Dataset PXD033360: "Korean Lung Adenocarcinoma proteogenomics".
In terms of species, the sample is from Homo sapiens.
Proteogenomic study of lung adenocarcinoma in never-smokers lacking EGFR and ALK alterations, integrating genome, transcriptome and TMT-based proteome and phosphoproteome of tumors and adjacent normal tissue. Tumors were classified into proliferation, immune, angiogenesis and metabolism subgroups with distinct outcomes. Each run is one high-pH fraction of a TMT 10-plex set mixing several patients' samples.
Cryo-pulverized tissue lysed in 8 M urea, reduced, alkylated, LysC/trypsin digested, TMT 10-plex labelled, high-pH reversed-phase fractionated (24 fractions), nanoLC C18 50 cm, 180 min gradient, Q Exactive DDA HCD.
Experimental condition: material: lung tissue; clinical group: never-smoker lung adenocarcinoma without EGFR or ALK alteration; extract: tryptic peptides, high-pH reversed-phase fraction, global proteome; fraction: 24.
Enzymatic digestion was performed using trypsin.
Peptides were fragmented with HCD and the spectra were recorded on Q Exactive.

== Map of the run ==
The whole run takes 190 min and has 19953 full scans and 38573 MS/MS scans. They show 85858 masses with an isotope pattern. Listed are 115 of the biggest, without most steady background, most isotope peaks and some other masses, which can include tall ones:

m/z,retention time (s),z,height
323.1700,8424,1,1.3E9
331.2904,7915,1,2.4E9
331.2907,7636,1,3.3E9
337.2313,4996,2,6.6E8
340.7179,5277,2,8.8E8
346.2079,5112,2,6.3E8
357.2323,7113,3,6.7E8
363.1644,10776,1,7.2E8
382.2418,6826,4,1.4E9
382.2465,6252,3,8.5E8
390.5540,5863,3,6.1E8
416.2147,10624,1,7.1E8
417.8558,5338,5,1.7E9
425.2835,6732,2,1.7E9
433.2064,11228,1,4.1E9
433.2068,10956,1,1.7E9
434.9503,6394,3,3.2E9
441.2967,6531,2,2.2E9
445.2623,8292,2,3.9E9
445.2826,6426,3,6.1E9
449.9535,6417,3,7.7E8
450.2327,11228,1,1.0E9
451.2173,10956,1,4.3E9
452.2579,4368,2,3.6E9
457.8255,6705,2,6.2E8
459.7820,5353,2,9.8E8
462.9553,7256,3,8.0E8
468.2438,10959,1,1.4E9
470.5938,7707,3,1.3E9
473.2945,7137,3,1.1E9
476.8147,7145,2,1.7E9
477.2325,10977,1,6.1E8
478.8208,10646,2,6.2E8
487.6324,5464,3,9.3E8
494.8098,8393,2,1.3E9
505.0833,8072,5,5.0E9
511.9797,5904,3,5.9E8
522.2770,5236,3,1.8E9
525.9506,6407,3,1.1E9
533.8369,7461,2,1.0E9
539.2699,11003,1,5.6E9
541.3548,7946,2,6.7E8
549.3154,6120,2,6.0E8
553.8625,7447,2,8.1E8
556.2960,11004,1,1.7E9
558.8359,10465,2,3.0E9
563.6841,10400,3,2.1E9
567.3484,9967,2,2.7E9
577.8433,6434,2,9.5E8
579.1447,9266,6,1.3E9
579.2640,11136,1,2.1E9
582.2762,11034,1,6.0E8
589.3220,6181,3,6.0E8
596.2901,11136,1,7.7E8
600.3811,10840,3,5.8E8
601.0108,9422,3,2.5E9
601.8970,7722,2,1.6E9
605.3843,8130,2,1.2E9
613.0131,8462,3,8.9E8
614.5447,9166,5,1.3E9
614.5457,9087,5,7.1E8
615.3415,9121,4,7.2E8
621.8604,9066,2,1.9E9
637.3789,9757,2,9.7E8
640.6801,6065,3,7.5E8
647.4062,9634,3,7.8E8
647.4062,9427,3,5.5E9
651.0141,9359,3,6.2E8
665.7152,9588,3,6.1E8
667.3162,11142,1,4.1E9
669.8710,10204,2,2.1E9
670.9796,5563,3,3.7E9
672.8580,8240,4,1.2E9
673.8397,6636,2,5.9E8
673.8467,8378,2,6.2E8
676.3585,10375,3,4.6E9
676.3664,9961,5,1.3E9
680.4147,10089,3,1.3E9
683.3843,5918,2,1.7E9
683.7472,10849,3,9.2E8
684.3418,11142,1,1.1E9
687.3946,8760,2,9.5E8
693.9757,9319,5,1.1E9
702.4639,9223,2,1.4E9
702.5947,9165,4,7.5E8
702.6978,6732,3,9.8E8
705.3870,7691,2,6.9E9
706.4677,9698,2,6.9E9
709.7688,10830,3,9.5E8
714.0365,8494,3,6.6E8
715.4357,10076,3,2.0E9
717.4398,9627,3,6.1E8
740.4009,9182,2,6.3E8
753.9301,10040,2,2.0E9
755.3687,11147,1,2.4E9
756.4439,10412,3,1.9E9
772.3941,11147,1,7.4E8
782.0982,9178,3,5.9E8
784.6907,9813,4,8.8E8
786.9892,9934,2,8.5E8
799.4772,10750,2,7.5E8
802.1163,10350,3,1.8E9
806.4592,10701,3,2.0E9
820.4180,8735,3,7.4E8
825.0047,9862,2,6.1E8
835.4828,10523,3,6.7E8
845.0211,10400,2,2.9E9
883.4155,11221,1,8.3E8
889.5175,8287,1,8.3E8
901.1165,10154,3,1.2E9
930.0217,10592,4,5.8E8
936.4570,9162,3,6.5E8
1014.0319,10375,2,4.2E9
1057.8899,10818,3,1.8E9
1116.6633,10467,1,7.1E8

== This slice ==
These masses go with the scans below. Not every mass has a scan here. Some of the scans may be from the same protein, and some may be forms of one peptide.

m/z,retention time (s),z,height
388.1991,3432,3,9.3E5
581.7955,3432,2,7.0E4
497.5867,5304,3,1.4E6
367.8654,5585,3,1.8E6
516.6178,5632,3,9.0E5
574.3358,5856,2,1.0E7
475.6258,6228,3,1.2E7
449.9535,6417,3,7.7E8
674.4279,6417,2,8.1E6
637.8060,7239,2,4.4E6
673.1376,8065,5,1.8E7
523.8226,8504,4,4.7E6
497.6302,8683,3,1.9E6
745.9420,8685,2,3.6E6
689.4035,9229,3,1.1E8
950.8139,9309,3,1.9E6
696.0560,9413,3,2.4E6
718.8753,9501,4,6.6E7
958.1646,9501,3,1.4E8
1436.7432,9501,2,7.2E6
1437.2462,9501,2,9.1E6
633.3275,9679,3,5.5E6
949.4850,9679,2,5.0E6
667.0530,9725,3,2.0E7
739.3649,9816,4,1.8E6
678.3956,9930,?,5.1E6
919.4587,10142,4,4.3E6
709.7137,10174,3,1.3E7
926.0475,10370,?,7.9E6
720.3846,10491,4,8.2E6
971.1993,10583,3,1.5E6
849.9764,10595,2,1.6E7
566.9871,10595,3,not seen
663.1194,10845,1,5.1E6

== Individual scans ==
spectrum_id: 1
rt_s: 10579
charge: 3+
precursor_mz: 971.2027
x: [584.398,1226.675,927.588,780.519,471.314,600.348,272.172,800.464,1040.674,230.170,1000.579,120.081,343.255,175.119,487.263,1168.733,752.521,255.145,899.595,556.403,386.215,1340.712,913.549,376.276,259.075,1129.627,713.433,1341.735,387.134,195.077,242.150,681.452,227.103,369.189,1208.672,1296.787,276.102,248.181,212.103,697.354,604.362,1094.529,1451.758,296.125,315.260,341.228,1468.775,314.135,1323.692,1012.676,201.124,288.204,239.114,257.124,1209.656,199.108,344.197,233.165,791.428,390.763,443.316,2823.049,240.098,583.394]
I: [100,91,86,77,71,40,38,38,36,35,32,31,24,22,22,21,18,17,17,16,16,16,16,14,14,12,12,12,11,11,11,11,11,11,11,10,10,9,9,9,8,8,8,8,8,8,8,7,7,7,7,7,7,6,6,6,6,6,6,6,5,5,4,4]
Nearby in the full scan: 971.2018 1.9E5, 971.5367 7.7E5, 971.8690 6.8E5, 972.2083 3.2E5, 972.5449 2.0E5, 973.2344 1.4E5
Plausible peptides:
1) (+229.16)-LQLPVFLQQM(+15.99)QNPESLSILTNPR	99%
Fragment annotation: 175.119 y1, 272.172 y2, 386.215 y3, 487.263 y4, 600.348 y5, 713.433 y6, 800.464 y7, 913.549 y8, 1000.579 y9, 1129.627 y10, 1226.675 y11, 1340.712 y12, 1468.775 y13, 343.255 b1, 471.314 b2, 584.398 b3, 681.452 b4, 780.519 b5, 927.588 b6, 1040.674 b7, 1168.733 b8, 1296.787 b9, 255.145 y2-NH3, 369.189 y3-NH3, 1208.672 y11-H2O, 1209.656 y11-NH3, 1323.692 y12-NH3, 1451.758 y13-NH3, 315.260 a1, 443.316 a2, 556.403 a3, 752.521 a5, 899.595 a6, 1012.676 a7, 199.108 PE-CO internal, 201.124 SL internal, 212.103 NP internal, 227.103 PE internal, 242.150 QL internal, 257.124 QQ internal, 276.102 QM(+15.99) internal, 296.125 PES-H2O internal, 314.135 PES internal, 344.197 PVF internal, 120.081 imm. F, 230.170 tag ion

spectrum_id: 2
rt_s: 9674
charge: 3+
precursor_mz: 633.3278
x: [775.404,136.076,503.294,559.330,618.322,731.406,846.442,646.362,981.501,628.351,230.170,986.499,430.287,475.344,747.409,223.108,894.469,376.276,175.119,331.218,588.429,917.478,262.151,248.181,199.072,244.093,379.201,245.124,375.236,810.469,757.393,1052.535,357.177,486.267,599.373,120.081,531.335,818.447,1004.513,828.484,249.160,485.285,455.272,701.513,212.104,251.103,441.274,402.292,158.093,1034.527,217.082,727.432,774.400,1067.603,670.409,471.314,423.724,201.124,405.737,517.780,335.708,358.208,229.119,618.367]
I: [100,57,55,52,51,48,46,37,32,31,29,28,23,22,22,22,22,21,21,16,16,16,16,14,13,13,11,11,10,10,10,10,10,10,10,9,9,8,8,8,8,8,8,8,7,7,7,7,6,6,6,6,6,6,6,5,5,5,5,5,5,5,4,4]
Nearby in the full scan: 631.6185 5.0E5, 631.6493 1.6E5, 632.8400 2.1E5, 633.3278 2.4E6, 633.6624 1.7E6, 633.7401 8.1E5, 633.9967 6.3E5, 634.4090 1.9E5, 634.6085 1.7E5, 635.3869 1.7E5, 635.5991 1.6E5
Plausible peptides:
1) (+229.16)-TVESEAASYLDQISR	99%
Fragment annotation: 175.119 y1, 262.151 y2, 375.236 y3, 503.294 y4, 618.322 y5, 731.406 y6, 894.469 y7, 981.501 y8, 1052.535 y9, 331.218 b1, 430.287 b2, 559.330 b3, 646.362 b4, 775.404 b5, 846.442 b6, 917.478 b7, 1004.513 b8, 158.093 y1-NH3, 245.124 y2-NH3, 358.208 y3-NH3, 485.285 y4-H2O, 486.267 y4-NH3, 1034.527 y9-H2O, 628.351 b4-H2O, 757.393 b5-H2O, 986.499 b8-H2O, 402.292 a2, 531.335 a3, 618.367 a4, 747.409 a5, 818.447 a6, 199.072 ES-H2O internal, 201.124 IS internal, 217.082 ES internal, 223.108 SY-CO internal, 229.119 VE internal, 244.093 DQ internal, 251.103 SY internal, 357.177 LDQ internal, 136.076 imm. Y, 230.170 tag ion

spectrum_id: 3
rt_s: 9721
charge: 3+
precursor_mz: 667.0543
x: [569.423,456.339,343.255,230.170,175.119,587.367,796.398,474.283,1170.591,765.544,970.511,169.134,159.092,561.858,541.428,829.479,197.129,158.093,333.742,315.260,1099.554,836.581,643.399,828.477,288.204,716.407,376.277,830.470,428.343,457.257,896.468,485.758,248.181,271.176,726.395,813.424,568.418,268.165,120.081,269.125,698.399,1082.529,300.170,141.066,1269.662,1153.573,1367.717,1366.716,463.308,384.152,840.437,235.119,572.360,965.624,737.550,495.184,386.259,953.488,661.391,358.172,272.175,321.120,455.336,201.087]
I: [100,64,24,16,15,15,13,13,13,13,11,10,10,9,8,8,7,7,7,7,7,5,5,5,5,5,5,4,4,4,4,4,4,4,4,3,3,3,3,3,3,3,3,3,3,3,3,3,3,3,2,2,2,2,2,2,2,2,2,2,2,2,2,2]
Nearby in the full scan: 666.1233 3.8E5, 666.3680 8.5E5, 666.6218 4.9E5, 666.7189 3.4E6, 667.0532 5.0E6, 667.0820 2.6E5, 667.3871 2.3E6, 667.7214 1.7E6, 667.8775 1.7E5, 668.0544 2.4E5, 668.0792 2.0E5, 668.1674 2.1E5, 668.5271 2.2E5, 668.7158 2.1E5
Plausible peptides:
1) (+229.16)-QLTAWIQ(+0.98)VPGPNSK(+229.16) picked at isotope +1	30%
2) (+229.16)-QLTAWIQVPGPNSK(+229.16) picked at isotope +2	5%
3) something unlisted	65%
Fragment annotation, taking the likeliest candidate: 376.277 y1, 463.308 y2, 828.477 y6, 572.360 b3, 643.399 b4, 829.479 b5, 159.092 imm. W, 230.170 tag ion

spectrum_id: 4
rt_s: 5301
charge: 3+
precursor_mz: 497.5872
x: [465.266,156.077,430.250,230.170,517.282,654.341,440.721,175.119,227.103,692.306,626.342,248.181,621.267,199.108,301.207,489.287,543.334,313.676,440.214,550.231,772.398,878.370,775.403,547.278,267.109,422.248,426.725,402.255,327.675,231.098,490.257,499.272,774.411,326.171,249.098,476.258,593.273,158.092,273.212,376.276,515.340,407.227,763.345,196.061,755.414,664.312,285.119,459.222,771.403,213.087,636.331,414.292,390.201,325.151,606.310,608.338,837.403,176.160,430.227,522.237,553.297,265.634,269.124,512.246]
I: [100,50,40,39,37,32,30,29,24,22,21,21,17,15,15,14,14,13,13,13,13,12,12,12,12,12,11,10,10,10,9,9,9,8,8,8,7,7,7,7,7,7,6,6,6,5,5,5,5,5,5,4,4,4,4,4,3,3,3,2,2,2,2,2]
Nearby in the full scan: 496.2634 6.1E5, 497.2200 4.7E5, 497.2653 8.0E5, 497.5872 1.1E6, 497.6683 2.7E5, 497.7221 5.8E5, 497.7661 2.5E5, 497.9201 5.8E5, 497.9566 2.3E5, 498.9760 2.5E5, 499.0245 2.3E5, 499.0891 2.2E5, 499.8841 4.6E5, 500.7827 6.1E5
Plausible peptides:
1) (+229.16)-AESHPEVNIEH	99%
Fragment annotation: 156.077 y1, 285.119 y2, 512.246 y4, 837.403 y7, 301.207 b1, 430.250 b2, 517.282 b3, 654.341 b4, 327.675 b4++, 440.721 b6++, 490.257 b7++, 547.278 b8++, 267.109 y2-H2O, 499.272 b3-H2O, 636.331 b4-H2O, 273.212 a1, 402.255 a2, 489.287 a3, 626.342 a4, 326.171 PEV internal, 440.214 PEVN internal, 553.297 PEVNI internal, 230.170 tag ion

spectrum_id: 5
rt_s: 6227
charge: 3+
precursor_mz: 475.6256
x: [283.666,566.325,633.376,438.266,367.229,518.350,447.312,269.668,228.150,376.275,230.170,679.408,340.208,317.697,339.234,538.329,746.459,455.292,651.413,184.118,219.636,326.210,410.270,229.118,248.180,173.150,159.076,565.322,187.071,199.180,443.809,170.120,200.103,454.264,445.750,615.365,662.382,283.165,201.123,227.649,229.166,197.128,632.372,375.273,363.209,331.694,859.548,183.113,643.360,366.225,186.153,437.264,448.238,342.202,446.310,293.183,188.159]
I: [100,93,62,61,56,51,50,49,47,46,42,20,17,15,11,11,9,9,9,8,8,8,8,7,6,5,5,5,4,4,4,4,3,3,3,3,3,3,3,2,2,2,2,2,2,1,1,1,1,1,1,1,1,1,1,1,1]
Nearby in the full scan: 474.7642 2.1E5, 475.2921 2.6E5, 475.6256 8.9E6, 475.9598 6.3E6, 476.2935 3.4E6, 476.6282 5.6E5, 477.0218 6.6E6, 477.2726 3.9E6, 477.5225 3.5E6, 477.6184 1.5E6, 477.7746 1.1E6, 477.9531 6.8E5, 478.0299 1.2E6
Plausible peptides:
1) (+229.16)-HAQLLDAAK(+229.16)	99%
Fragment annotation: 376.275 y1, 447.312 y2, 518.350 y3, 633.376 y4, 746.459 y5, 859.548 y6, 367.229 b1, 184.118 b1++, 438.266 b2, 219.636 b2++, 566.325 b3, 283.666 b3++, 679.408 b4, 340.208 b4++, 454.264 b6++, 615.365 y4-H2O, 662.382 b4-NH3, 331.694 b4-NH3++, 445.750 b6-NH3++, 339.234 a1, 410.270 a2, 538.329 a3, 651.413 a4, 159.076 DA-CO internal, 187.071 DA internal, 200.103 AQ internal, 201.123 LD-CO internal, 229.118 LD internal, 342.202 LLD internal, 230.170 tag ion

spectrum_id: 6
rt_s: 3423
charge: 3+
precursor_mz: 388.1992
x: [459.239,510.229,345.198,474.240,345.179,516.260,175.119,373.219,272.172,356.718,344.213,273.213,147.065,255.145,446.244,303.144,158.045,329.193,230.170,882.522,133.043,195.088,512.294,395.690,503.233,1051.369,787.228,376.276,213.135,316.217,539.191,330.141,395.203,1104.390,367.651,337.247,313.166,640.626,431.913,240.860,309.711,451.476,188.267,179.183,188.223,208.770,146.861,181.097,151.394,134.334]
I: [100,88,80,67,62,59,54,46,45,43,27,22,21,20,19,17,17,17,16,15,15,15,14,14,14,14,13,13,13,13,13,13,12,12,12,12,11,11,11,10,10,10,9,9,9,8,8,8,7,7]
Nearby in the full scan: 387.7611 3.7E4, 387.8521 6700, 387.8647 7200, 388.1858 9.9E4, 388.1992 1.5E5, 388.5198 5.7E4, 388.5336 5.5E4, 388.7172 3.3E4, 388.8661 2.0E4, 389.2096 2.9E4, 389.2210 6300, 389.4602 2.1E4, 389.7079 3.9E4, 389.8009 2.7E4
Plausible peptides:
1) (+229.16)-DEC(+57.02)RTPR	95%
Fragment annotation: 175.119 y1, 272.172 y2, 373.219 y3, 345.179 y5++, 345.198 b1, 474.240 b2, 395.690 b4++, 255.145 y2-NH3, 512.294 y4-NH3, 446.244 a2, 133.043 imm. C(cam), 230.170 tag ion

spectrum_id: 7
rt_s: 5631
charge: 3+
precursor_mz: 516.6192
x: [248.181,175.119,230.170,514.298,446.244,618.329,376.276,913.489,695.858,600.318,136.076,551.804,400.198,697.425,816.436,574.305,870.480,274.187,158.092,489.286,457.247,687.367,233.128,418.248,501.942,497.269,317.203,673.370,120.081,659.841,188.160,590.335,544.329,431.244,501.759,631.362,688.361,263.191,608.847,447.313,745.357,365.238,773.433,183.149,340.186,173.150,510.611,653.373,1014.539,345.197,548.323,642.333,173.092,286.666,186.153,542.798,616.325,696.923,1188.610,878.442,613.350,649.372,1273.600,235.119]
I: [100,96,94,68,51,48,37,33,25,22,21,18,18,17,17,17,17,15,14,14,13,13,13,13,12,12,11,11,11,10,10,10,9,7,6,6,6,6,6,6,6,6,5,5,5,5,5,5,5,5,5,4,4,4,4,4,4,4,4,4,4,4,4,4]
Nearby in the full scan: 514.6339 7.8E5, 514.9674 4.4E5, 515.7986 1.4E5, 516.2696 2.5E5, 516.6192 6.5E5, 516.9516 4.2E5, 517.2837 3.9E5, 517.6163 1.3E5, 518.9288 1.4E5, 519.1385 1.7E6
Plausible peptides:
1) (+229.16)-SEATPYRPLER	98%
Fragment annotation: 175.119 y1, 514.298 y4, 551.804 y9++, 616.325 y10++, 317.203 b1, 446.244 b2, 618.329 b4, 878.442 b6, 687.367 b10++, 158.092 y1-NH3, 497.269 y4-NH3, 653.373 y5-NH3, 816.436 y6-NH3, 913.489 y7-NH3, 457.247 y7-NH3++, 1014.539 y8-NH3, 542.798 y9-H2O++, 600.318 b4-H2O, 418.248 a2, 489.286 a3, 590.335 a4, 510.611 p-H2O+++, 173.092 AT internal, 340.186 PLE internal, 136.076 imm. Y, 230.170 tag ion

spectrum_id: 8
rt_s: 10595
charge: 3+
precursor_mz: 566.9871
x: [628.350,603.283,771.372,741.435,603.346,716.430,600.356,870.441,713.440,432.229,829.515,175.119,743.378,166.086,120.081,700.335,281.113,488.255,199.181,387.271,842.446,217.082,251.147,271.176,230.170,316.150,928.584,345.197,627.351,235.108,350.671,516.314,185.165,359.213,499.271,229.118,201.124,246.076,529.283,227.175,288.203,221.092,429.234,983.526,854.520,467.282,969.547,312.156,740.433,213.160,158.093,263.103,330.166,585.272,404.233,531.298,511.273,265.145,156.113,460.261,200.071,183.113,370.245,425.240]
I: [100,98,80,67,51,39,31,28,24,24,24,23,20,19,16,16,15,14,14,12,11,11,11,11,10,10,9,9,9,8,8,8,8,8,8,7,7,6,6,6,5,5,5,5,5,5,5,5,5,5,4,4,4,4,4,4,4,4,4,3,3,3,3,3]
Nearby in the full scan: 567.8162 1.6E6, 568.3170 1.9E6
Plausible peptides:
1) (+229.16)-EEDPAVLISEVLR	99%
Fragment annotation: 175.119 y1, 288.203 y2, 387.271 y3, 516.314 y4, 603.346 y5, 716.430 y6, 829.515 y7, 928.584 y8, 359.213 b1, 488.255 b2, 603.283 b3, 700.335 b4, 771.372 b5, 870.441 b6, 983.526 b7, 158.093 y1-NH3, 271.176 y2-NH3, 370.245 y3-NH3, 585.272 b3-H2O, 460.261 a2, 743.378 a5, 842.446 a6, 183.113 IS-H2O internal, 185.165 VL-CO internal, 199.181 LI-CO internal, 201.124 IS internal, 213.160 VL internal, 217.082 SE internal, 227.175 LI internal, 229.118 EV internal, 312.156 ISE-H2O internal, 316.150 SEV internal, 330.166 ISE internal, 429.234 ISEV internal, 230.170 tag ion

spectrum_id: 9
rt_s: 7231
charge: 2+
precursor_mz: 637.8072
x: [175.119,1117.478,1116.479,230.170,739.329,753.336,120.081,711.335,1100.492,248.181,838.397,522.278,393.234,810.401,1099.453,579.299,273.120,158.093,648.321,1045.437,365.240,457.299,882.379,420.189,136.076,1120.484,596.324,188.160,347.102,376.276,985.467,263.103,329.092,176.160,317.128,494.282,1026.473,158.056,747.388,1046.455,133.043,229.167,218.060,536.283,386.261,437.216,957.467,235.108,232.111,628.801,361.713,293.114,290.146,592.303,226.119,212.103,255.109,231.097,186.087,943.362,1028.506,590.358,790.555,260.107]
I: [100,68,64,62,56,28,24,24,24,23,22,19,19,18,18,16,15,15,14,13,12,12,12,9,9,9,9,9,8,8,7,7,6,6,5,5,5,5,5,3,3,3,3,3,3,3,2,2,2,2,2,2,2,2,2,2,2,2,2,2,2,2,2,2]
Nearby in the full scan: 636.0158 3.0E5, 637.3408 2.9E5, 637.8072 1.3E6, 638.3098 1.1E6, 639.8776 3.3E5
Plausible peptides:
1) (+229.16)-YEGC(+57.02)VFDR	99%
Fragment annotation: 175.119 y1, 290.146 y2, 437.216 y3, 536.283 y4, 753.336 y6, 882.379 y7, 393.234 b1, 522.278 b2, 579.299 b3, 739.329 b4, 838.397 b5, 985.467 b6, 1100.492 b7, 158.093 y1-NH3, 273.120 y2-NH3, 420.189 y3-NH3, 365.240 a1, 494.282 a2, 711.335 a4, 810.401 a5, 957.467 a6, 628.801 p-H2O++, 218.060 GC(+57.02) internal, 232.111 C(+57.02)V-CO internal, 235.108 FD-CO internal, 260.107 C(+57.02)V internal, 263.103 FD internal, 317.128 GC(+57.02)V internal, 329.092 EGC(+57.02)-H2O internal, 347.102 EGC(+57.02) internal, 120.081 imm. F, 133.043 imm. C(cam), 136.076 imm. Y, 230.170 tag ion

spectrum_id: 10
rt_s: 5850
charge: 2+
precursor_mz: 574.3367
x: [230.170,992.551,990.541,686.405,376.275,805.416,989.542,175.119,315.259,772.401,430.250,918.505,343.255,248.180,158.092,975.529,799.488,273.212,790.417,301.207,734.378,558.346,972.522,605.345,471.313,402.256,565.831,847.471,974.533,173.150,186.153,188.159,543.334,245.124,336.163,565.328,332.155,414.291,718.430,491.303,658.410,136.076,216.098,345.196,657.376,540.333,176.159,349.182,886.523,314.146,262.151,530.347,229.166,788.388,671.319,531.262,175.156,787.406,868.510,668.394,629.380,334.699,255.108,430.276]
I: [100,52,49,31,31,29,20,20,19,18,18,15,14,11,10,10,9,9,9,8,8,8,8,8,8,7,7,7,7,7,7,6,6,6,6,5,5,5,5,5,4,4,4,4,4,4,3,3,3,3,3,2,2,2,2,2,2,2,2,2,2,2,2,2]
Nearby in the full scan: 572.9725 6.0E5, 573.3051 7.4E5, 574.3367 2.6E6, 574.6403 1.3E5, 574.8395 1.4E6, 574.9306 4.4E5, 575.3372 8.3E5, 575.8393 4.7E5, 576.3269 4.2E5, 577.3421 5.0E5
Plausible peptides:
1) (+229.16)-IAGSQLSSR	99%
Fragment annotation: 175.119 y1, 262.151 y2, 349.182 y3, 734.378 y7, 805.416 y8, 343.255 b1, 414.291 b2, 471.313 b3, 558.346 b4, 686.405 b5, 799.488 b6, 886.523 b7, 158.092 y1-NH3, 245.124 y2-NH3, 332.155 y3-NH3, 787.406 y8-H2O, 788.388 y8-NH3, 540.333 b4-H2O, 668.394 b5-H2O, 868.510 b7-H2O, 315.259 a1, 530.347 a4, 658.410 a5, 565.328 p-H2O++, 216.098 AGS internal, 230.170 tag ion

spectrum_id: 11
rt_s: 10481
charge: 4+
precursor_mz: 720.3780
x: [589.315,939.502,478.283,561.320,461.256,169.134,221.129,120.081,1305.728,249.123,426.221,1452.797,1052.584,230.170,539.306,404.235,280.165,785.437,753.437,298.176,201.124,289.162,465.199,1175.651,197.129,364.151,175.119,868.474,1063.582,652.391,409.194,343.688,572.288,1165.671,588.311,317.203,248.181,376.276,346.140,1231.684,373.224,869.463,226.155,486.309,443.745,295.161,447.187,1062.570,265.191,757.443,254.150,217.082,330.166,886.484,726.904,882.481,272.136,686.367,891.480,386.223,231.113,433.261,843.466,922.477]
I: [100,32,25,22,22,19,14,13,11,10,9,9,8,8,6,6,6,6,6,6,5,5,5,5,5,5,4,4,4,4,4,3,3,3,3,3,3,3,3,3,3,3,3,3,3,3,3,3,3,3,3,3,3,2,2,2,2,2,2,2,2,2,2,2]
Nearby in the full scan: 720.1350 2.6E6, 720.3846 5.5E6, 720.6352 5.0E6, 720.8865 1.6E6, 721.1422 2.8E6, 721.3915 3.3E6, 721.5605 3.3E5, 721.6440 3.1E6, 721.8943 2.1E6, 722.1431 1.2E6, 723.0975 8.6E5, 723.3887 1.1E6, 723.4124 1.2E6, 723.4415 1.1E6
Plausible peptides:
1) (+229.16)-SSGQPVTFTDIFGM(+15.99)LIGETLIHNR	99%
Fragment annotation: 175.119 y1, 289.162 y2, 426.221 y3, 539.306 y4, 652.391 y5, 753.437 y6, 882.481 y7, 939.502 y8, 1052.584 y9, 1165.671 y10, 317.203 b1, 404.235 b2, 461.256 b3, 589.315 b4, 686.367 b5, 785.437 b6, 886.484 b7, 272.136 y2-NH3, 409.194 y3-NH3, 922.477 y8-NH3, 1305.728 y12-CH4SO, 1452.797 y13-CH4SO, 386.223 b2-H2O, 572.288 b4-NH3, 868.474 b7-H2O, 869.463 b7-NH3, 433.261 a3, 561.320 a4, 757.443 a6, 169.134 PV-CO internal, 197.129 PV internal, 201.124 VT internal, 217.082 TD internal, 221.129 TF-CO internal, 231.113 TF-H2O internal, 249.123 TF internal, 280.165 PVT-H2O internal, 298.176 PVT internal, 330.166 TDI internal, 346.140 FTD-H2O internal, 364.151 FTD internal, 465.199 TFTD internal, 120.081 imm. F, 230.170 tag ion

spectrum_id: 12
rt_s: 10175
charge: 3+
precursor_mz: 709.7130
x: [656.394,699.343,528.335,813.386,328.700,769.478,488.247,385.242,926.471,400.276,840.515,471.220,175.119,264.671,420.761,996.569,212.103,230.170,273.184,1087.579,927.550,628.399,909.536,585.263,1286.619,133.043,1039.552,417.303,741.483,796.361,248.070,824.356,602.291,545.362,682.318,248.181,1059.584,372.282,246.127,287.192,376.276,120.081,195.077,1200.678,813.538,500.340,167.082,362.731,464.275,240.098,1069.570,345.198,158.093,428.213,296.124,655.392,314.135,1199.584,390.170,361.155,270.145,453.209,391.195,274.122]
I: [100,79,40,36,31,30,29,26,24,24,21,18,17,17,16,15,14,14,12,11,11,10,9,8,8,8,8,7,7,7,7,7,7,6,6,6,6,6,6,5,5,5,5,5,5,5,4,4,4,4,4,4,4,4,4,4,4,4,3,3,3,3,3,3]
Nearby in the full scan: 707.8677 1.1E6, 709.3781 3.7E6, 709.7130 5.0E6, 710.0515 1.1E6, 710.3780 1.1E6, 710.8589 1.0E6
Plausible peptides:
1) (+229.16)-GLQQLASC(+57.02)LLNPNPSER picked at isotope +1	99%
Fragment annotation: 175.119 y1, 391.195 y3, 488.247 y4, 602.291 y5, 699.343 y6, 813.386 y7, 926.471 y8, 1039.552 y9, 1199.584 y10, 1286.619 y11, 287.192 b1, 400.276 b2, 528.335 b3, 656.394 b4, 769.478 b5, 840.515 b6, 927.550 b7, 1087.579 b8, 158.093 y1-NH3, 471.220 y4-NH3, 585.263 y5-NH3, 682.318 y6-NH3, 796.361 y7-NH3, 909.536 b7-H2O, 1069.570 b8-H2O, 372.282 a2, 500.340 a3, 628.399 a4, 741.483 a5, 1059.584 a8, 212.103 NP internal, 246.127 C(+57.02)L-CO internal, 248.070 SC(+57.02) internal, 274.122 C(+57.02)L internal, 296.124 PSE-H2O internal, 314.135 PSE internal, 361.155 SC(+57.02)L internal, 133.043 imm. C(cam), 230.170 tag ion

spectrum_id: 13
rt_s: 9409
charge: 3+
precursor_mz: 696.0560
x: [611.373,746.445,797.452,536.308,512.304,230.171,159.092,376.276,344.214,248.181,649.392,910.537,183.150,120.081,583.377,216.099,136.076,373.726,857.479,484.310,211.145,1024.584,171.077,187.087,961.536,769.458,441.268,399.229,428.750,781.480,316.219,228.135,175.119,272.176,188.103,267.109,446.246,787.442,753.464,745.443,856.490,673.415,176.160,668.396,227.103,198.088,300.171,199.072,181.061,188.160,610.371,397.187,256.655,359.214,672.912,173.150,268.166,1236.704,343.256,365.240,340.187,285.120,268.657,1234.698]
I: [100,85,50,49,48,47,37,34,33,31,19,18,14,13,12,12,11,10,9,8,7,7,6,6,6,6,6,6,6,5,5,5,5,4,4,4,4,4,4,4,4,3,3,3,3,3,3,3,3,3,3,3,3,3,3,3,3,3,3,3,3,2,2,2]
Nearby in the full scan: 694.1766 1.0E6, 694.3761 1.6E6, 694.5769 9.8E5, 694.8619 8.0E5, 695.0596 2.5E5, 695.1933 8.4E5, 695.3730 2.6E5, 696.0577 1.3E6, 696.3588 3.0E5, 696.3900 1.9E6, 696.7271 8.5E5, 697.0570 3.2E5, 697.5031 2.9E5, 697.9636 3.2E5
Plausible peptides:
1) (+229.16)-NPAVWLNTSQPLC(+57.02)K(+229.16)	99%
Fragment annotation: 376.276 y1, 536.308 y2, 268.657 y2++, 649.392 y3, 746.445 y4, 373.726 y4++, 961.536 y6, 344.214 b1, 441.268 b2, 512.304 b3, 611.373 b4, 797.452 b5, 910.537 b6, 1024.584 b7, 857.479 y5-NH3, 316.219 a1, 484.310 a3, 583.377 a4, 769.458 a5, 183.150 PL-CO internal, 188.103 NT-CO internal, 198.088 NT-H2O internal, 211.145 PL internal, 216.099 NT internal, 228.135 LN internal, 268.166 PAV internal, 272.176 WL-CO internal, 300.171 WL internal, 159.092 imm. W, 230.171 tag ion

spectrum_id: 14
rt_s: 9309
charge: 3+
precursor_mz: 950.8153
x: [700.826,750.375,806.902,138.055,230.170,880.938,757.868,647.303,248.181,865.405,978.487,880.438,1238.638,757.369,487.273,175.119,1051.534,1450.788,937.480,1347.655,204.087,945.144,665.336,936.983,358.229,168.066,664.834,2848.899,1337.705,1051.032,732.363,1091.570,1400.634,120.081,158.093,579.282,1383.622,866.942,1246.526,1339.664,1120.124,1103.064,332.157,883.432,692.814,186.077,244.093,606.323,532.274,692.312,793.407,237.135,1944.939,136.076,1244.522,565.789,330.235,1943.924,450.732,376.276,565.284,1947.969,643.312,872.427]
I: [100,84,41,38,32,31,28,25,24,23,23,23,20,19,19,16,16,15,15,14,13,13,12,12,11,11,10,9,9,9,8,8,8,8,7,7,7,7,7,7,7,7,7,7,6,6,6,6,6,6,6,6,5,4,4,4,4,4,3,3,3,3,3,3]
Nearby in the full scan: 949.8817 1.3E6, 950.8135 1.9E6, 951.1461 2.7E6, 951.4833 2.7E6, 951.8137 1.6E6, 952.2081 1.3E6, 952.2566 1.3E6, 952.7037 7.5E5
Plausible peptides:
1) (+229.16)-QEC(+57.02)PRQEQDIVFLIDGSGSISSR	99%
Fragment annotation: 175.119 y1, 606.323 y6, 750.375 y8, 865.405 y9, 978.487 y10, 1091.570 y11, 1238.638 y12, 1337.705 y13, 1450.788 y14, 358.229 b1, 487.273 b2, 647.303 b3, 450.732 b5++, 579.282 b7++, 643.312 b8++, 1400.634 b9, 700.826 b9++, 757.369 b10++, 806.902 b11++, 880.438 b12++, 936.983 b13++, 1051.032 b15++, 158.093 y1-NH3, 332.157 y3-NH3, 532.274 y5-NH3, 732.363 y8-H2O, 883.432 b5-NH3, 1383.622 b9-NH3, 692.312 b9-NH3++, 330.235 a1, 945.144 p-NH3+++, 244.093 QD internal, 120.081 imm. F, 230.170 tag ion, 692.814 b9-NH3++ iso1, 757.868 b10++ iso1, 880.938 b12++ iso1, 937.480 b13++ iso1, 1051.534 b15++ iso1

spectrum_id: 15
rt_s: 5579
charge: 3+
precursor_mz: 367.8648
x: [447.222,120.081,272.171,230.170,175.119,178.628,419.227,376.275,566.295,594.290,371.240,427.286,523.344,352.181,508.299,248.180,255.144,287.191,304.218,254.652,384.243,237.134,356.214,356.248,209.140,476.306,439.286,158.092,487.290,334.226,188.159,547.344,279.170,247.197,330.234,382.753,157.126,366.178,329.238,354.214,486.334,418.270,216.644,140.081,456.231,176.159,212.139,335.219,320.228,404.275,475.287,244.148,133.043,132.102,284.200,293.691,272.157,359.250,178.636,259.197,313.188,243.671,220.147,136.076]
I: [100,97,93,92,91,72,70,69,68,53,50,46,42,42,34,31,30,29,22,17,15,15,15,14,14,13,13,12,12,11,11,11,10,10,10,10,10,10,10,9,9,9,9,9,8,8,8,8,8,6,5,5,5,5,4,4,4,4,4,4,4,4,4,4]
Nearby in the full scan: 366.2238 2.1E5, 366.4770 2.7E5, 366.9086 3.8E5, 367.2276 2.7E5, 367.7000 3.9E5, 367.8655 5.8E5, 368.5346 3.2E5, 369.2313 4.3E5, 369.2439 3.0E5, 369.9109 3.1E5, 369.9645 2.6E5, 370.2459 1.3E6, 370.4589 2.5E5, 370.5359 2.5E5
Plausible peptides:
1) (+229.16)-GC(+57.02)FHVPR	99%
Fragment annotation: 175.119 y1, 272.171 y2, 371.240 y3, 508.299 y4, 254.652 y4++, 287.191 b1, 447.222 b2, 594.290 b3, 366.178 b4++, 158.092 y1-NH3, 255.144 y2-NH3, 354.214 y3-NH3, 259.197 a1, 419.227 a2, 566.295 a3, 209.140 HV-CO internal, 237.134 HV internal, 120.081 imm. F, 133.043 imm. C(cam), 230.170 tag ion

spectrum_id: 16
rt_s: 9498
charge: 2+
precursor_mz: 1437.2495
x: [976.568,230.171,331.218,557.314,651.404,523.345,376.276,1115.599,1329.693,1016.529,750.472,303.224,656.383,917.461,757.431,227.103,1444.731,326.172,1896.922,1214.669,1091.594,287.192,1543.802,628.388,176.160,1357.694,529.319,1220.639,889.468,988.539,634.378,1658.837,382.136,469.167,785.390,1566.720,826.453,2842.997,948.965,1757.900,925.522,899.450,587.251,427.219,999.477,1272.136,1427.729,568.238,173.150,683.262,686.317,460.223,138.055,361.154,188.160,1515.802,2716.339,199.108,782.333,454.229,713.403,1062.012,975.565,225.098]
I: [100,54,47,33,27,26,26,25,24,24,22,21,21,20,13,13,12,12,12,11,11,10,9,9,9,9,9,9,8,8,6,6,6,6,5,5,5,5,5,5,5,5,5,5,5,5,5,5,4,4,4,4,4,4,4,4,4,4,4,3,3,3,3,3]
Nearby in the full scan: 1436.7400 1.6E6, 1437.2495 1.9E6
Plausible peptides:
1) (+229.16)-TPEVTC(+57.02)VVVDVSHEDPEVQFK(+229.16) picked at isotope +1	99%
Fragment annotation: 376.276 y1, 523.345 y2, 651.404 y3, 750.472 y4, 976.568 y6, 1091.594 y7, 1220.639 y8, 1357.694 y9, 1444.731 y10, 1543.802 y11, 1658.837 y12, 1757.900 y13, 331.218 b1, 557.314 b3, 656.383 b4, 757.431 b5, 917.461 b6, 1016.529 b7, 1115.599 b8, 1214.669 b9, 1329.693 b10, 1515.802 b12, 1896.922 b15, 948.965 b15++, 1062.012 b17++, 634.378 y3-NH3, 899.450 b6-H2O, 303.224 a1, 529.319 a3, 628.388 a4, 889.468 a6, 988.539 a7, 1427.729 p-H2O++, 199.108 PE-CO internal, 225.098 SH internal, 227.103 PE internal, 326.172 PEV internal, 361.154 VTC(+57.02) internal, 382.136 HED internal, 427.219 PEVT internal, 454.229 PEVQ internal, 460.223 VTC(+57.02)V internal, 469.167 SHED internal, 587.251 PEVTC(+57.02) internal, 686.317 PEVTC(+57.02)V internal, 230.171 tag ion

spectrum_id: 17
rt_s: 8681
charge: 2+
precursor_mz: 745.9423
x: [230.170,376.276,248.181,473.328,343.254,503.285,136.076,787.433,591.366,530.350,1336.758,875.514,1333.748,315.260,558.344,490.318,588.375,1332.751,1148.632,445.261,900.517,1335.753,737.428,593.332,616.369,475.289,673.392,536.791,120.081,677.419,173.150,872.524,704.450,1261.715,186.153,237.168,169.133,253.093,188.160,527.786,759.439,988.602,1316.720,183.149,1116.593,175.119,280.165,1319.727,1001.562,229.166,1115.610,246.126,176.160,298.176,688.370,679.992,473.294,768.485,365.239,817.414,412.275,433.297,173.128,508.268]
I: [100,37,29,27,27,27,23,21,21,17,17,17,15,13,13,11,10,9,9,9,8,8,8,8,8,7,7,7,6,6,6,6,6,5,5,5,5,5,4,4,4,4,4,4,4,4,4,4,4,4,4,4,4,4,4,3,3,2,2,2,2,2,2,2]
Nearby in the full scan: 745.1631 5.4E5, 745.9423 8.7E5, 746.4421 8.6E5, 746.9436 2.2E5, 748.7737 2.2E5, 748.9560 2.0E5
Plausible peptides:
1) (+229.16)-LC(+57.02)IGNITNK(+229.16)	99%
Fragment annotation: 376.276 y1, 490.318 y2, 591.366 y3, 704.450 y4, 875.514 y6, 988.602 y7, 1148.632 y8, 343.254 b1, 503.285 b2, 616.369 b3, 673.392 b4, 787.433 b5, 900.517 b6, 1001.562 b7, 1115.610 b8, 473.294 y2-NH3, 315.260 a1, 475.289 a2, 588.375 a3, 759.439 a5, 872.524 a6, 737.428 p-NH3++, 230.170 tag ion

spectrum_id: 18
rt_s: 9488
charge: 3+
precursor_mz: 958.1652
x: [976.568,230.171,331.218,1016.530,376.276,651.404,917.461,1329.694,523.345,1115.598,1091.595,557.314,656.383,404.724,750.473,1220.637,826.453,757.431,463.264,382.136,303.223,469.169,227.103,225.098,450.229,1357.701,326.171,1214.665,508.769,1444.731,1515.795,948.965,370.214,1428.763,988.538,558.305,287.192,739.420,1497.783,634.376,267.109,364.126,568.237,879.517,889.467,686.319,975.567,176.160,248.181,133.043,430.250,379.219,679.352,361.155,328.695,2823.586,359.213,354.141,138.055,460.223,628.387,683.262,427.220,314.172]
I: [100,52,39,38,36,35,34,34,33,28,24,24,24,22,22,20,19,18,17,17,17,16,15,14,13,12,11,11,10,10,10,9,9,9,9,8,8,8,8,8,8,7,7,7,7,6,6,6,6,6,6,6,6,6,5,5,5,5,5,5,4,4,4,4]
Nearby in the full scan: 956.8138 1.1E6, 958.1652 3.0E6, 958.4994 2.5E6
Plausible peptides:
1) (+229.16)-TPEVTC(+57.02)VVVDVSHEDPEVQFK(+229.16)	99%
Fragment annotation: 376.276 y1, 523.345 y2, 651.404 y3, 750.473 y4, 879.517 y5, 976.568 y6, 1091.595 y7, 1220.637 y8, 1357.701 y9, 679.352 y9++, 1444.731 y10, 331.218 b1, 557.314 b3, 656.383 b4, 757.431 b5, 917.461 b6, 1016.530 b7, 1115.598 b8, 1214.665 b9, 1329.694 b10, 1428.763 b11, 1515.795 b12, 948.965 b15++, 634.376 y3-NH3, 739.420 b5-H2O, 1497.783 b12-H2O, 303.223 a1, 628.387 a4, 889.467 a6, 988.538 a7, 225.098 SH internal, 227.103 PE internal, 267.109 HE internal, 314.172 VVD internal, 326.171 PEV internal, 354.141 SHE internal, 361.155 VTC(+57.02) internal, 364.126 HED-H2O internal, 382.136 HED internal, 427.220 PEVT internal, 460.223 VTC(+57.02)V internal, 469.169 SHED internal, 686.319 PEVTC(+57.02)V internal, 133.043 imm. C(cam), 230.171 tag ion

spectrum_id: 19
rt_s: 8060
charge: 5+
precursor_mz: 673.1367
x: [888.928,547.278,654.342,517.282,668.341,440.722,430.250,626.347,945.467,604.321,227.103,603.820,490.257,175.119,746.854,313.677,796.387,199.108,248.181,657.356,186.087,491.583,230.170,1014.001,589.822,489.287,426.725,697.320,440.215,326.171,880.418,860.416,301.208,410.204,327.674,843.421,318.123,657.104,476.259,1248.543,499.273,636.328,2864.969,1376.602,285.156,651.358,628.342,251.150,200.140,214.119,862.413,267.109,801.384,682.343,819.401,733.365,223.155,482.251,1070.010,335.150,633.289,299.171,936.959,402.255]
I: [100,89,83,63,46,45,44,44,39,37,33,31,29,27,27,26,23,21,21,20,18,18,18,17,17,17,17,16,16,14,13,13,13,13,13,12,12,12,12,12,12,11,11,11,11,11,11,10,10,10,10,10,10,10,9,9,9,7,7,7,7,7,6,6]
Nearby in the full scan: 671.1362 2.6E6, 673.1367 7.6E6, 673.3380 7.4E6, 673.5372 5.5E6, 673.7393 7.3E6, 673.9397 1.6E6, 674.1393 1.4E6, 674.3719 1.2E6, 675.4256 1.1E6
Compared with scan 4, this peptide measures about 1870.91 Da heavier. Shared peaks include that scan's b1, b2, b3, b4, b4++, b6++, b7++ and b8++.
Plausible peptides:
1) (+229.16)-AESHPEVNIEHLGQVVQC(+57.02)SREEGLVC(+57.02)R	99%
Fragment annotation: 175.119 y1, 335.150 y2, 604.321 y5, 733.365 y6, 862.413 y7, 633.289 y10++, 697.320 y11++, 746.854 y12++, 796.387 y13++, 860.416 y14++, 888.928 y15++, 945.467 y16++, 1014.001 y17++, 301.208 b1, 430.250 b2, 517.282 b3, 654.342 b4, 327.674 b4++, 440.722 b6++, 490.257 b7++, 547.278 b8++, 603.820 b9++, 668.341 b10++, 491.583 b11+++, 318.123 y2-NH3, 1248.543 y10-NH3, 1376.602 y11-NH3, 880.418 y15-NH3++, 936.959 y16-NH3++, 1070.010 y18-NH3++, 499.273 b3-H2O, 636.328 b4-H2O, 402.255 a2, 489.287 a3, 626.347 a4, 186.087 GQ internal, 199.108 PE-CO internal, 214.119 VN internal, 223.155 HL-CO internal, 227.103 PE internal, 251.150 HL internal, 267.109 EH internal, 285.156 GQV internal, 299.171 LGQ internal, 326.171 PEV internal, 440.215 PEVN internal, 682.343 PEVNIE internal, 230.170 tag ion

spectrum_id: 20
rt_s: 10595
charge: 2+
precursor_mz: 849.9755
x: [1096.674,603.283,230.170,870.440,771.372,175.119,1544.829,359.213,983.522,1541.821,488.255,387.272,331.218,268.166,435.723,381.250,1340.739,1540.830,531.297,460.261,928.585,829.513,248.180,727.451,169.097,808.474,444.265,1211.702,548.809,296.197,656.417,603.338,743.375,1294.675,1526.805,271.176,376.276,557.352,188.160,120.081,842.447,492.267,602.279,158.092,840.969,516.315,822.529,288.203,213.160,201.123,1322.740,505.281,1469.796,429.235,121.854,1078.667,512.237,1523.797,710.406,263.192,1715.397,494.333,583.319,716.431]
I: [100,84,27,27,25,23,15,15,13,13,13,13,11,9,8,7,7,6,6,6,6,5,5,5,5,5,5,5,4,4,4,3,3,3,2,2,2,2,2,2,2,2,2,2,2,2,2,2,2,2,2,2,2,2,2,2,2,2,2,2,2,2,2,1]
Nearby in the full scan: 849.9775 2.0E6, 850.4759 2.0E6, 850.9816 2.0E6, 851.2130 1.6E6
The same neutral mass as scan 8, at another charge and at about the same time. The peaks in common include scan 8's b7, y1, y2, y3, y4, y6, y7 and y8.
Plausible peptides:
1) (+229.16)-EEDPAVLISEVLR	99%
Fragment annotation: 175.119 y1, 288.203 y2, 387.272 y3, 516.315 y4, 716.431 y6, 829.513 y7, 928.585 y8, 1096.674 y10, 1211.702 y11, 1340.739 y12, 359.213 b1, 488.255 b2, 603.283 b3, 771.372 b5, 870.440 b6, 983.522 b7, 158.092 y1-NH3, 271.176 y2-NH3, 1078.667 y10-H2O, 1322.740 y12-H2O, 1294.675 b10-H2O, 331.218 a1, 460.261 a2, 743.375 a5, 842.447 a6, 840.969 p-H2O++, 169.097 PA internal, 201.123 IS internal, 213.160 VL internal, 268.166 PAV internal, 381.250 PAVL internal, 429.235 ISEV internal, 494.333 PAVLI internal, 230.170 tag ion

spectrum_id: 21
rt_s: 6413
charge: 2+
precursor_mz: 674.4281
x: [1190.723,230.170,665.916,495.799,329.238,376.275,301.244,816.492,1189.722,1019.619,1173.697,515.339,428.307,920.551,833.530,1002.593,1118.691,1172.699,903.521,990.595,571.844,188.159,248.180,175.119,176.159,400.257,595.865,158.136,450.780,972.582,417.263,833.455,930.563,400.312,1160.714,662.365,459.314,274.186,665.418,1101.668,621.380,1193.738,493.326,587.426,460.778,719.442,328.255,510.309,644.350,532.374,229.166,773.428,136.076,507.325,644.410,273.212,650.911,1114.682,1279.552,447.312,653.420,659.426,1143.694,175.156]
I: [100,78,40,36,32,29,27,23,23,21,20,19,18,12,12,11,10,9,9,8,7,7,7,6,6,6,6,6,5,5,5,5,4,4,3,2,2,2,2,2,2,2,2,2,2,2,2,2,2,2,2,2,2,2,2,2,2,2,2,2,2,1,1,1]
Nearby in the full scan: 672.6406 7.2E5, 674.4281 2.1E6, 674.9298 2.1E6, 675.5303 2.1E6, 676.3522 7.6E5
Plausible peptides:
1) (+229.16)-VVSPGFRK(+229.16)	95%
Fragment annotation: 376.275 y1, 532.374 y2, 417.263 y5++, 920.551 y6, 460.778 y6++, 1019.619 y7, 510.309 y7++, 329.238 b1, 428.307 b2, 515.339 b3, 972.582 b7, 719.442 y4-NH3, 903.521 y6-NH3, 1002.593 y7-NH3, 301.244 a1, 400.312 a2, 665.418 p-H2O++, 665.916 p-NH3++, 230.170 tag ion

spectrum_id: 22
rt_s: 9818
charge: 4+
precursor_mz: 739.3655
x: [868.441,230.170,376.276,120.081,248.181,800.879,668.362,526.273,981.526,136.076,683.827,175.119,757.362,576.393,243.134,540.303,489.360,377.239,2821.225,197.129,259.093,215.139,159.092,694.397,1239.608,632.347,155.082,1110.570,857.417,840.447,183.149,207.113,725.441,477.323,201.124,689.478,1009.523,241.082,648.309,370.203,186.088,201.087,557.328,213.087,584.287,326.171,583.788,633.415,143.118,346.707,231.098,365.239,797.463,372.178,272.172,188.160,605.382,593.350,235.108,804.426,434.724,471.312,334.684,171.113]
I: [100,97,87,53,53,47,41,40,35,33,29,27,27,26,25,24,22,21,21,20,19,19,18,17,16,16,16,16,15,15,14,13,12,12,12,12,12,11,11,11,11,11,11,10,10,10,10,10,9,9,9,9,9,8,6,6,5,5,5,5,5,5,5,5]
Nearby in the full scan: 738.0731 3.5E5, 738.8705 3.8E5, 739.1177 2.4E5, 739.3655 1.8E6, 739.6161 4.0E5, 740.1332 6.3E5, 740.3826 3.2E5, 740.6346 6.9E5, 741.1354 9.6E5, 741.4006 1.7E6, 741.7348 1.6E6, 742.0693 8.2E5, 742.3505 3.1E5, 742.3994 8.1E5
Plausible peptides:
1) (+229.16)-FYQAELEELSFAEDTEEC(+57.02)RK(+229.16) picked at isotope +2	99%
Fragment annotation: 376.276 y1, 346.707 y3++, 526.273 y6++, 583.788 y7++, 648.309 y8++, 683.827 y9++, 757.362 y10++, 800.879 y11++, 857.417 y12++, 377.239 b1, 540.303 b2, 668.362 b3, 868.441 b5, 981.526 b6, 1110.570 b7, 1239.608 b8, 804.426 y4-NH3, 840.447 a5, 201.087 AE internal, 201.124 LS internal, 207.113 SF-CO internal, 213.087 TE-H2O internal, 215.139 EL-CO internal, 231.098 TE internal, 235.108 SF internal, 241.082 EE-H2O internal, 243.134 EL internal, 259.093 EE internal, 372.178 ELE internal, 120.081 imm. F, 136.076 imm. Y, 230.170 tag ion, 584.287 y7++ iso1

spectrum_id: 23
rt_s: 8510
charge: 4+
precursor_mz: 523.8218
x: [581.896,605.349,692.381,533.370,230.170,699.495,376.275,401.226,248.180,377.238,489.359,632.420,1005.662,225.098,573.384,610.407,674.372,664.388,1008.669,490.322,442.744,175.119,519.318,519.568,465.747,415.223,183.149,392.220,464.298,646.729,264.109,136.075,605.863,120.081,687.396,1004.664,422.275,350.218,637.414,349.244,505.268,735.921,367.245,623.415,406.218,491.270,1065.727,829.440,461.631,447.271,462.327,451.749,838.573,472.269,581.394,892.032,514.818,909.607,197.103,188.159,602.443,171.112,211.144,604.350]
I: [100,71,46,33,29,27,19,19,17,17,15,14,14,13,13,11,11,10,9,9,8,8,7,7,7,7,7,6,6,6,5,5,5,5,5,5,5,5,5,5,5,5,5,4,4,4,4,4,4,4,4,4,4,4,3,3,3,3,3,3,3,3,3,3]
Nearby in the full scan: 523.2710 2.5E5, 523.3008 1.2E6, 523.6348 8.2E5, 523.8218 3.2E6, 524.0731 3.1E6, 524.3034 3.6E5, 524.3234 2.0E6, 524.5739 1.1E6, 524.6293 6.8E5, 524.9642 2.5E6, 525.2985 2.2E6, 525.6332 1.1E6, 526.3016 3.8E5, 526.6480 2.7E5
Plausible peptides:
1) (+229.16)-FIDSHTPPLRPILK(+229.16)	99%
Fragment annotation: 376.275 y1, 489.359 y2, 602.443 y3, 699.495 y4, 1065.727 y7, 533.370 y7++, 581.896 y8++, 632.420 y9++, 377.238 b1, 490.322 b2, 605.349 b3, 692.381 b4, 829.440 b5, 415.223 b5++, 465.747 b6++, 838.573 y5-NH3, 573.384 y8-NH3++, 623.415 y9-H2O++, 674.372 b4-H2O, 406.218 b5-H2O++, 505.268 b7-H2O++, 349.244 a1, 462.327 a2, 664.388 a4, 519.318 p-H2O++++, 519.568 p-NH3++++, 183.149 PL-CO internal, 197.103 SH-CO internal, 211.144 PL internal, 225.098 SH internal, 367.245 PLR internal, 464.298 PPLR internal, 120.081 imm. F, 230.170 tag ion

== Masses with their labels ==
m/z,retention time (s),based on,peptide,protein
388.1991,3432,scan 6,(+229.16)-DEC(+57.02)RTPR,MUC5AC
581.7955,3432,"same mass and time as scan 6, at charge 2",(+229.16)-DEC(+57.02)RTPR,MUC5AC
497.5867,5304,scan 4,(+229.16)-AESHPEVNIEH,MUC5AC
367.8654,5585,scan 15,(+229.16)-GC(+57.02)FHVPR,RENBP
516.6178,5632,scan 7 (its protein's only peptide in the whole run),(+229.16)-SEATPYRPLER,TMEM179B (rests on one peptide)
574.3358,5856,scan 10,(+229.16)-IAGSQLSSR,ITGAX
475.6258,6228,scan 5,(+229.16)-HAQLLDAAK(+229.16),RENBP
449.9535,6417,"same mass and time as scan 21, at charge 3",(+229.16)-VVSPGFRK(+229.16),MUC5AC
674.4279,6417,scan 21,(+229.16)-VVSPGFRK(+229.16),MUC5AC
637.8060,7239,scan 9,(+229.16)-YEGC(+57.02)VFDR,MUC5AC
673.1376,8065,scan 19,(+229.16)-AESHPEVNIEHLGQVVQC(+57.02)SREEGLVC(+57.02)R,MUC5AC
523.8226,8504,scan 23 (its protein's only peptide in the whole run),(+229.16)-FIDSHTPPLRPILK(+229.16),SLC29A3 (rests on one peptide)
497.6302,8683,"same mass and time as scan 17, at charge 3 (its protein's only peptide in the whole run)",(+229.16)-LC(+57.02)IGNITNK(+229.16),NECAP1 (rests on one peptide)
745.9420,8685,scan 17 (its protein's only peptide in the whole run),(+229.16)-LC(+57.02)IGNITNK(+229.16),NECAP1 (rests on one peptide)
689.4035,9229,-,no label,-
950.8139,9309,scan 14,(+229.16)-QEC(+57.02)PRQEQDIVFLIDGSGSISSR,ITGAX
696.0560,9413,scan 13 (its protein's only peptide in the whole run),(+229.16)-NPAVWLNTSQPLC(+57.02)K(+229.16),MBD2 (rests on one peptide)
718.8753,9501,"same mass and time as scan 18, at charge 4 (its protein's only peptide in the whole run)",(+229.16)-TPEVTC(+57.02)VVVDVSHEDPEVQFK(+229.16),IGHG3 (rests on one peptide)
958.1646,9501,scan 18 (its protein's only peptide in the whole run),(+229.16)-TPEVTC(+57.02)VVVDVSHEDPEVQFK(+229.16),IGHG3 (rests on one peptide)
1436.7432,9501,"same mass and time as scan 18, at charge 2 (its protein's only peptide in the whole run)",(+229.16)-TPEVTC(+57.02)VVVDVSHEDPEVQFK(+229.16),IGHG3 (rests on one peptide)
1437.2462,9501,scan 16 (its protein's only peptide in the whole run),(+229.16)-TPEVTC(+57.02)VVVDVSHEDPEVQFK(+229.16) picked at isotope +1,IGHG3 (rests on one peptide)
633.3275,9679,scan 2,(+229.16)-TVESEAASYLDQISR,PSME3
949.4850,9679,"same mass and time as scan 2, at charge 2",(+229.16)-TVESEAASYLDQISR,PSME3
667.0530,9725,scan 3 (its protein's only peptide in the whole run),(+229.16)-QLTAWIQ(+0.98)VPGPNSK(+229.16) picked at isotope +1 (only a guess),"SLC29A3, if the peptide is right (rests on one peptide)"
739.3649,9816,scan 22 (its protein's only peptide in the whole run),(+229.16)-FYQAELEELSFAEDTEEC(+57.02)RK(+229.16) picked at isotope +2,SERPINB8 (rests on one peptide)
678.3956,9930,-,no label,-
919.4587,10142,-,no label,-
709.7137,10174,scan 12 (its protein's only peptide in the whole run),(+229.16)-GLQQLASC(+57.02)LLNPNPSER picked at isotope +1,PEAK1 (rests on one peptide)
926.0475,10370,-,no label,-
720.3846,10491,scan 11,(+229.16)-SSGQPVTFTDIFGM(+15.99)LIGETLIHNR,PLA2G4A
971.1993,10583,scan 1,(+229.16)-LQLPVFLQQM(+15.99)QNPESLSILTNPR,UBQLN4
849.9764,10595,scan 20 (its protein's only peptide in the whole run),(+229.16)-EEDPAVLISEVLR,MTFR1L (rests on one peptide)
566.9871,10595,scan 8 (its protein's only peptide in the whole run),(+229.16)-EEDPAVLISEVLR,MTFR1L (rests on one peptide)
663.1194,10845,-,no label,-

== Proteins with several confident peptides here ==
- Scans 4, 6, 9, 19 and 21: 5 peptides of Mucin-5AC (MUC5AC, P98088). These scans cover residues 4678-4704, 5009-5016, 5072-5078 and 5168-5175 of its 5654 residues.
- Scans 5 and 15: 2 peptides of N-acylglucosamine 2-epimerase (RENBP, P51606). These scans cover residues 87-95 and 389-395 of its 427 residues.
- Scans 10 and 14: 2 peptides of Integrin alpha-X (ITGAX, P20702). These scans cover residues 143-165 and 572-580 of its 1163 residues.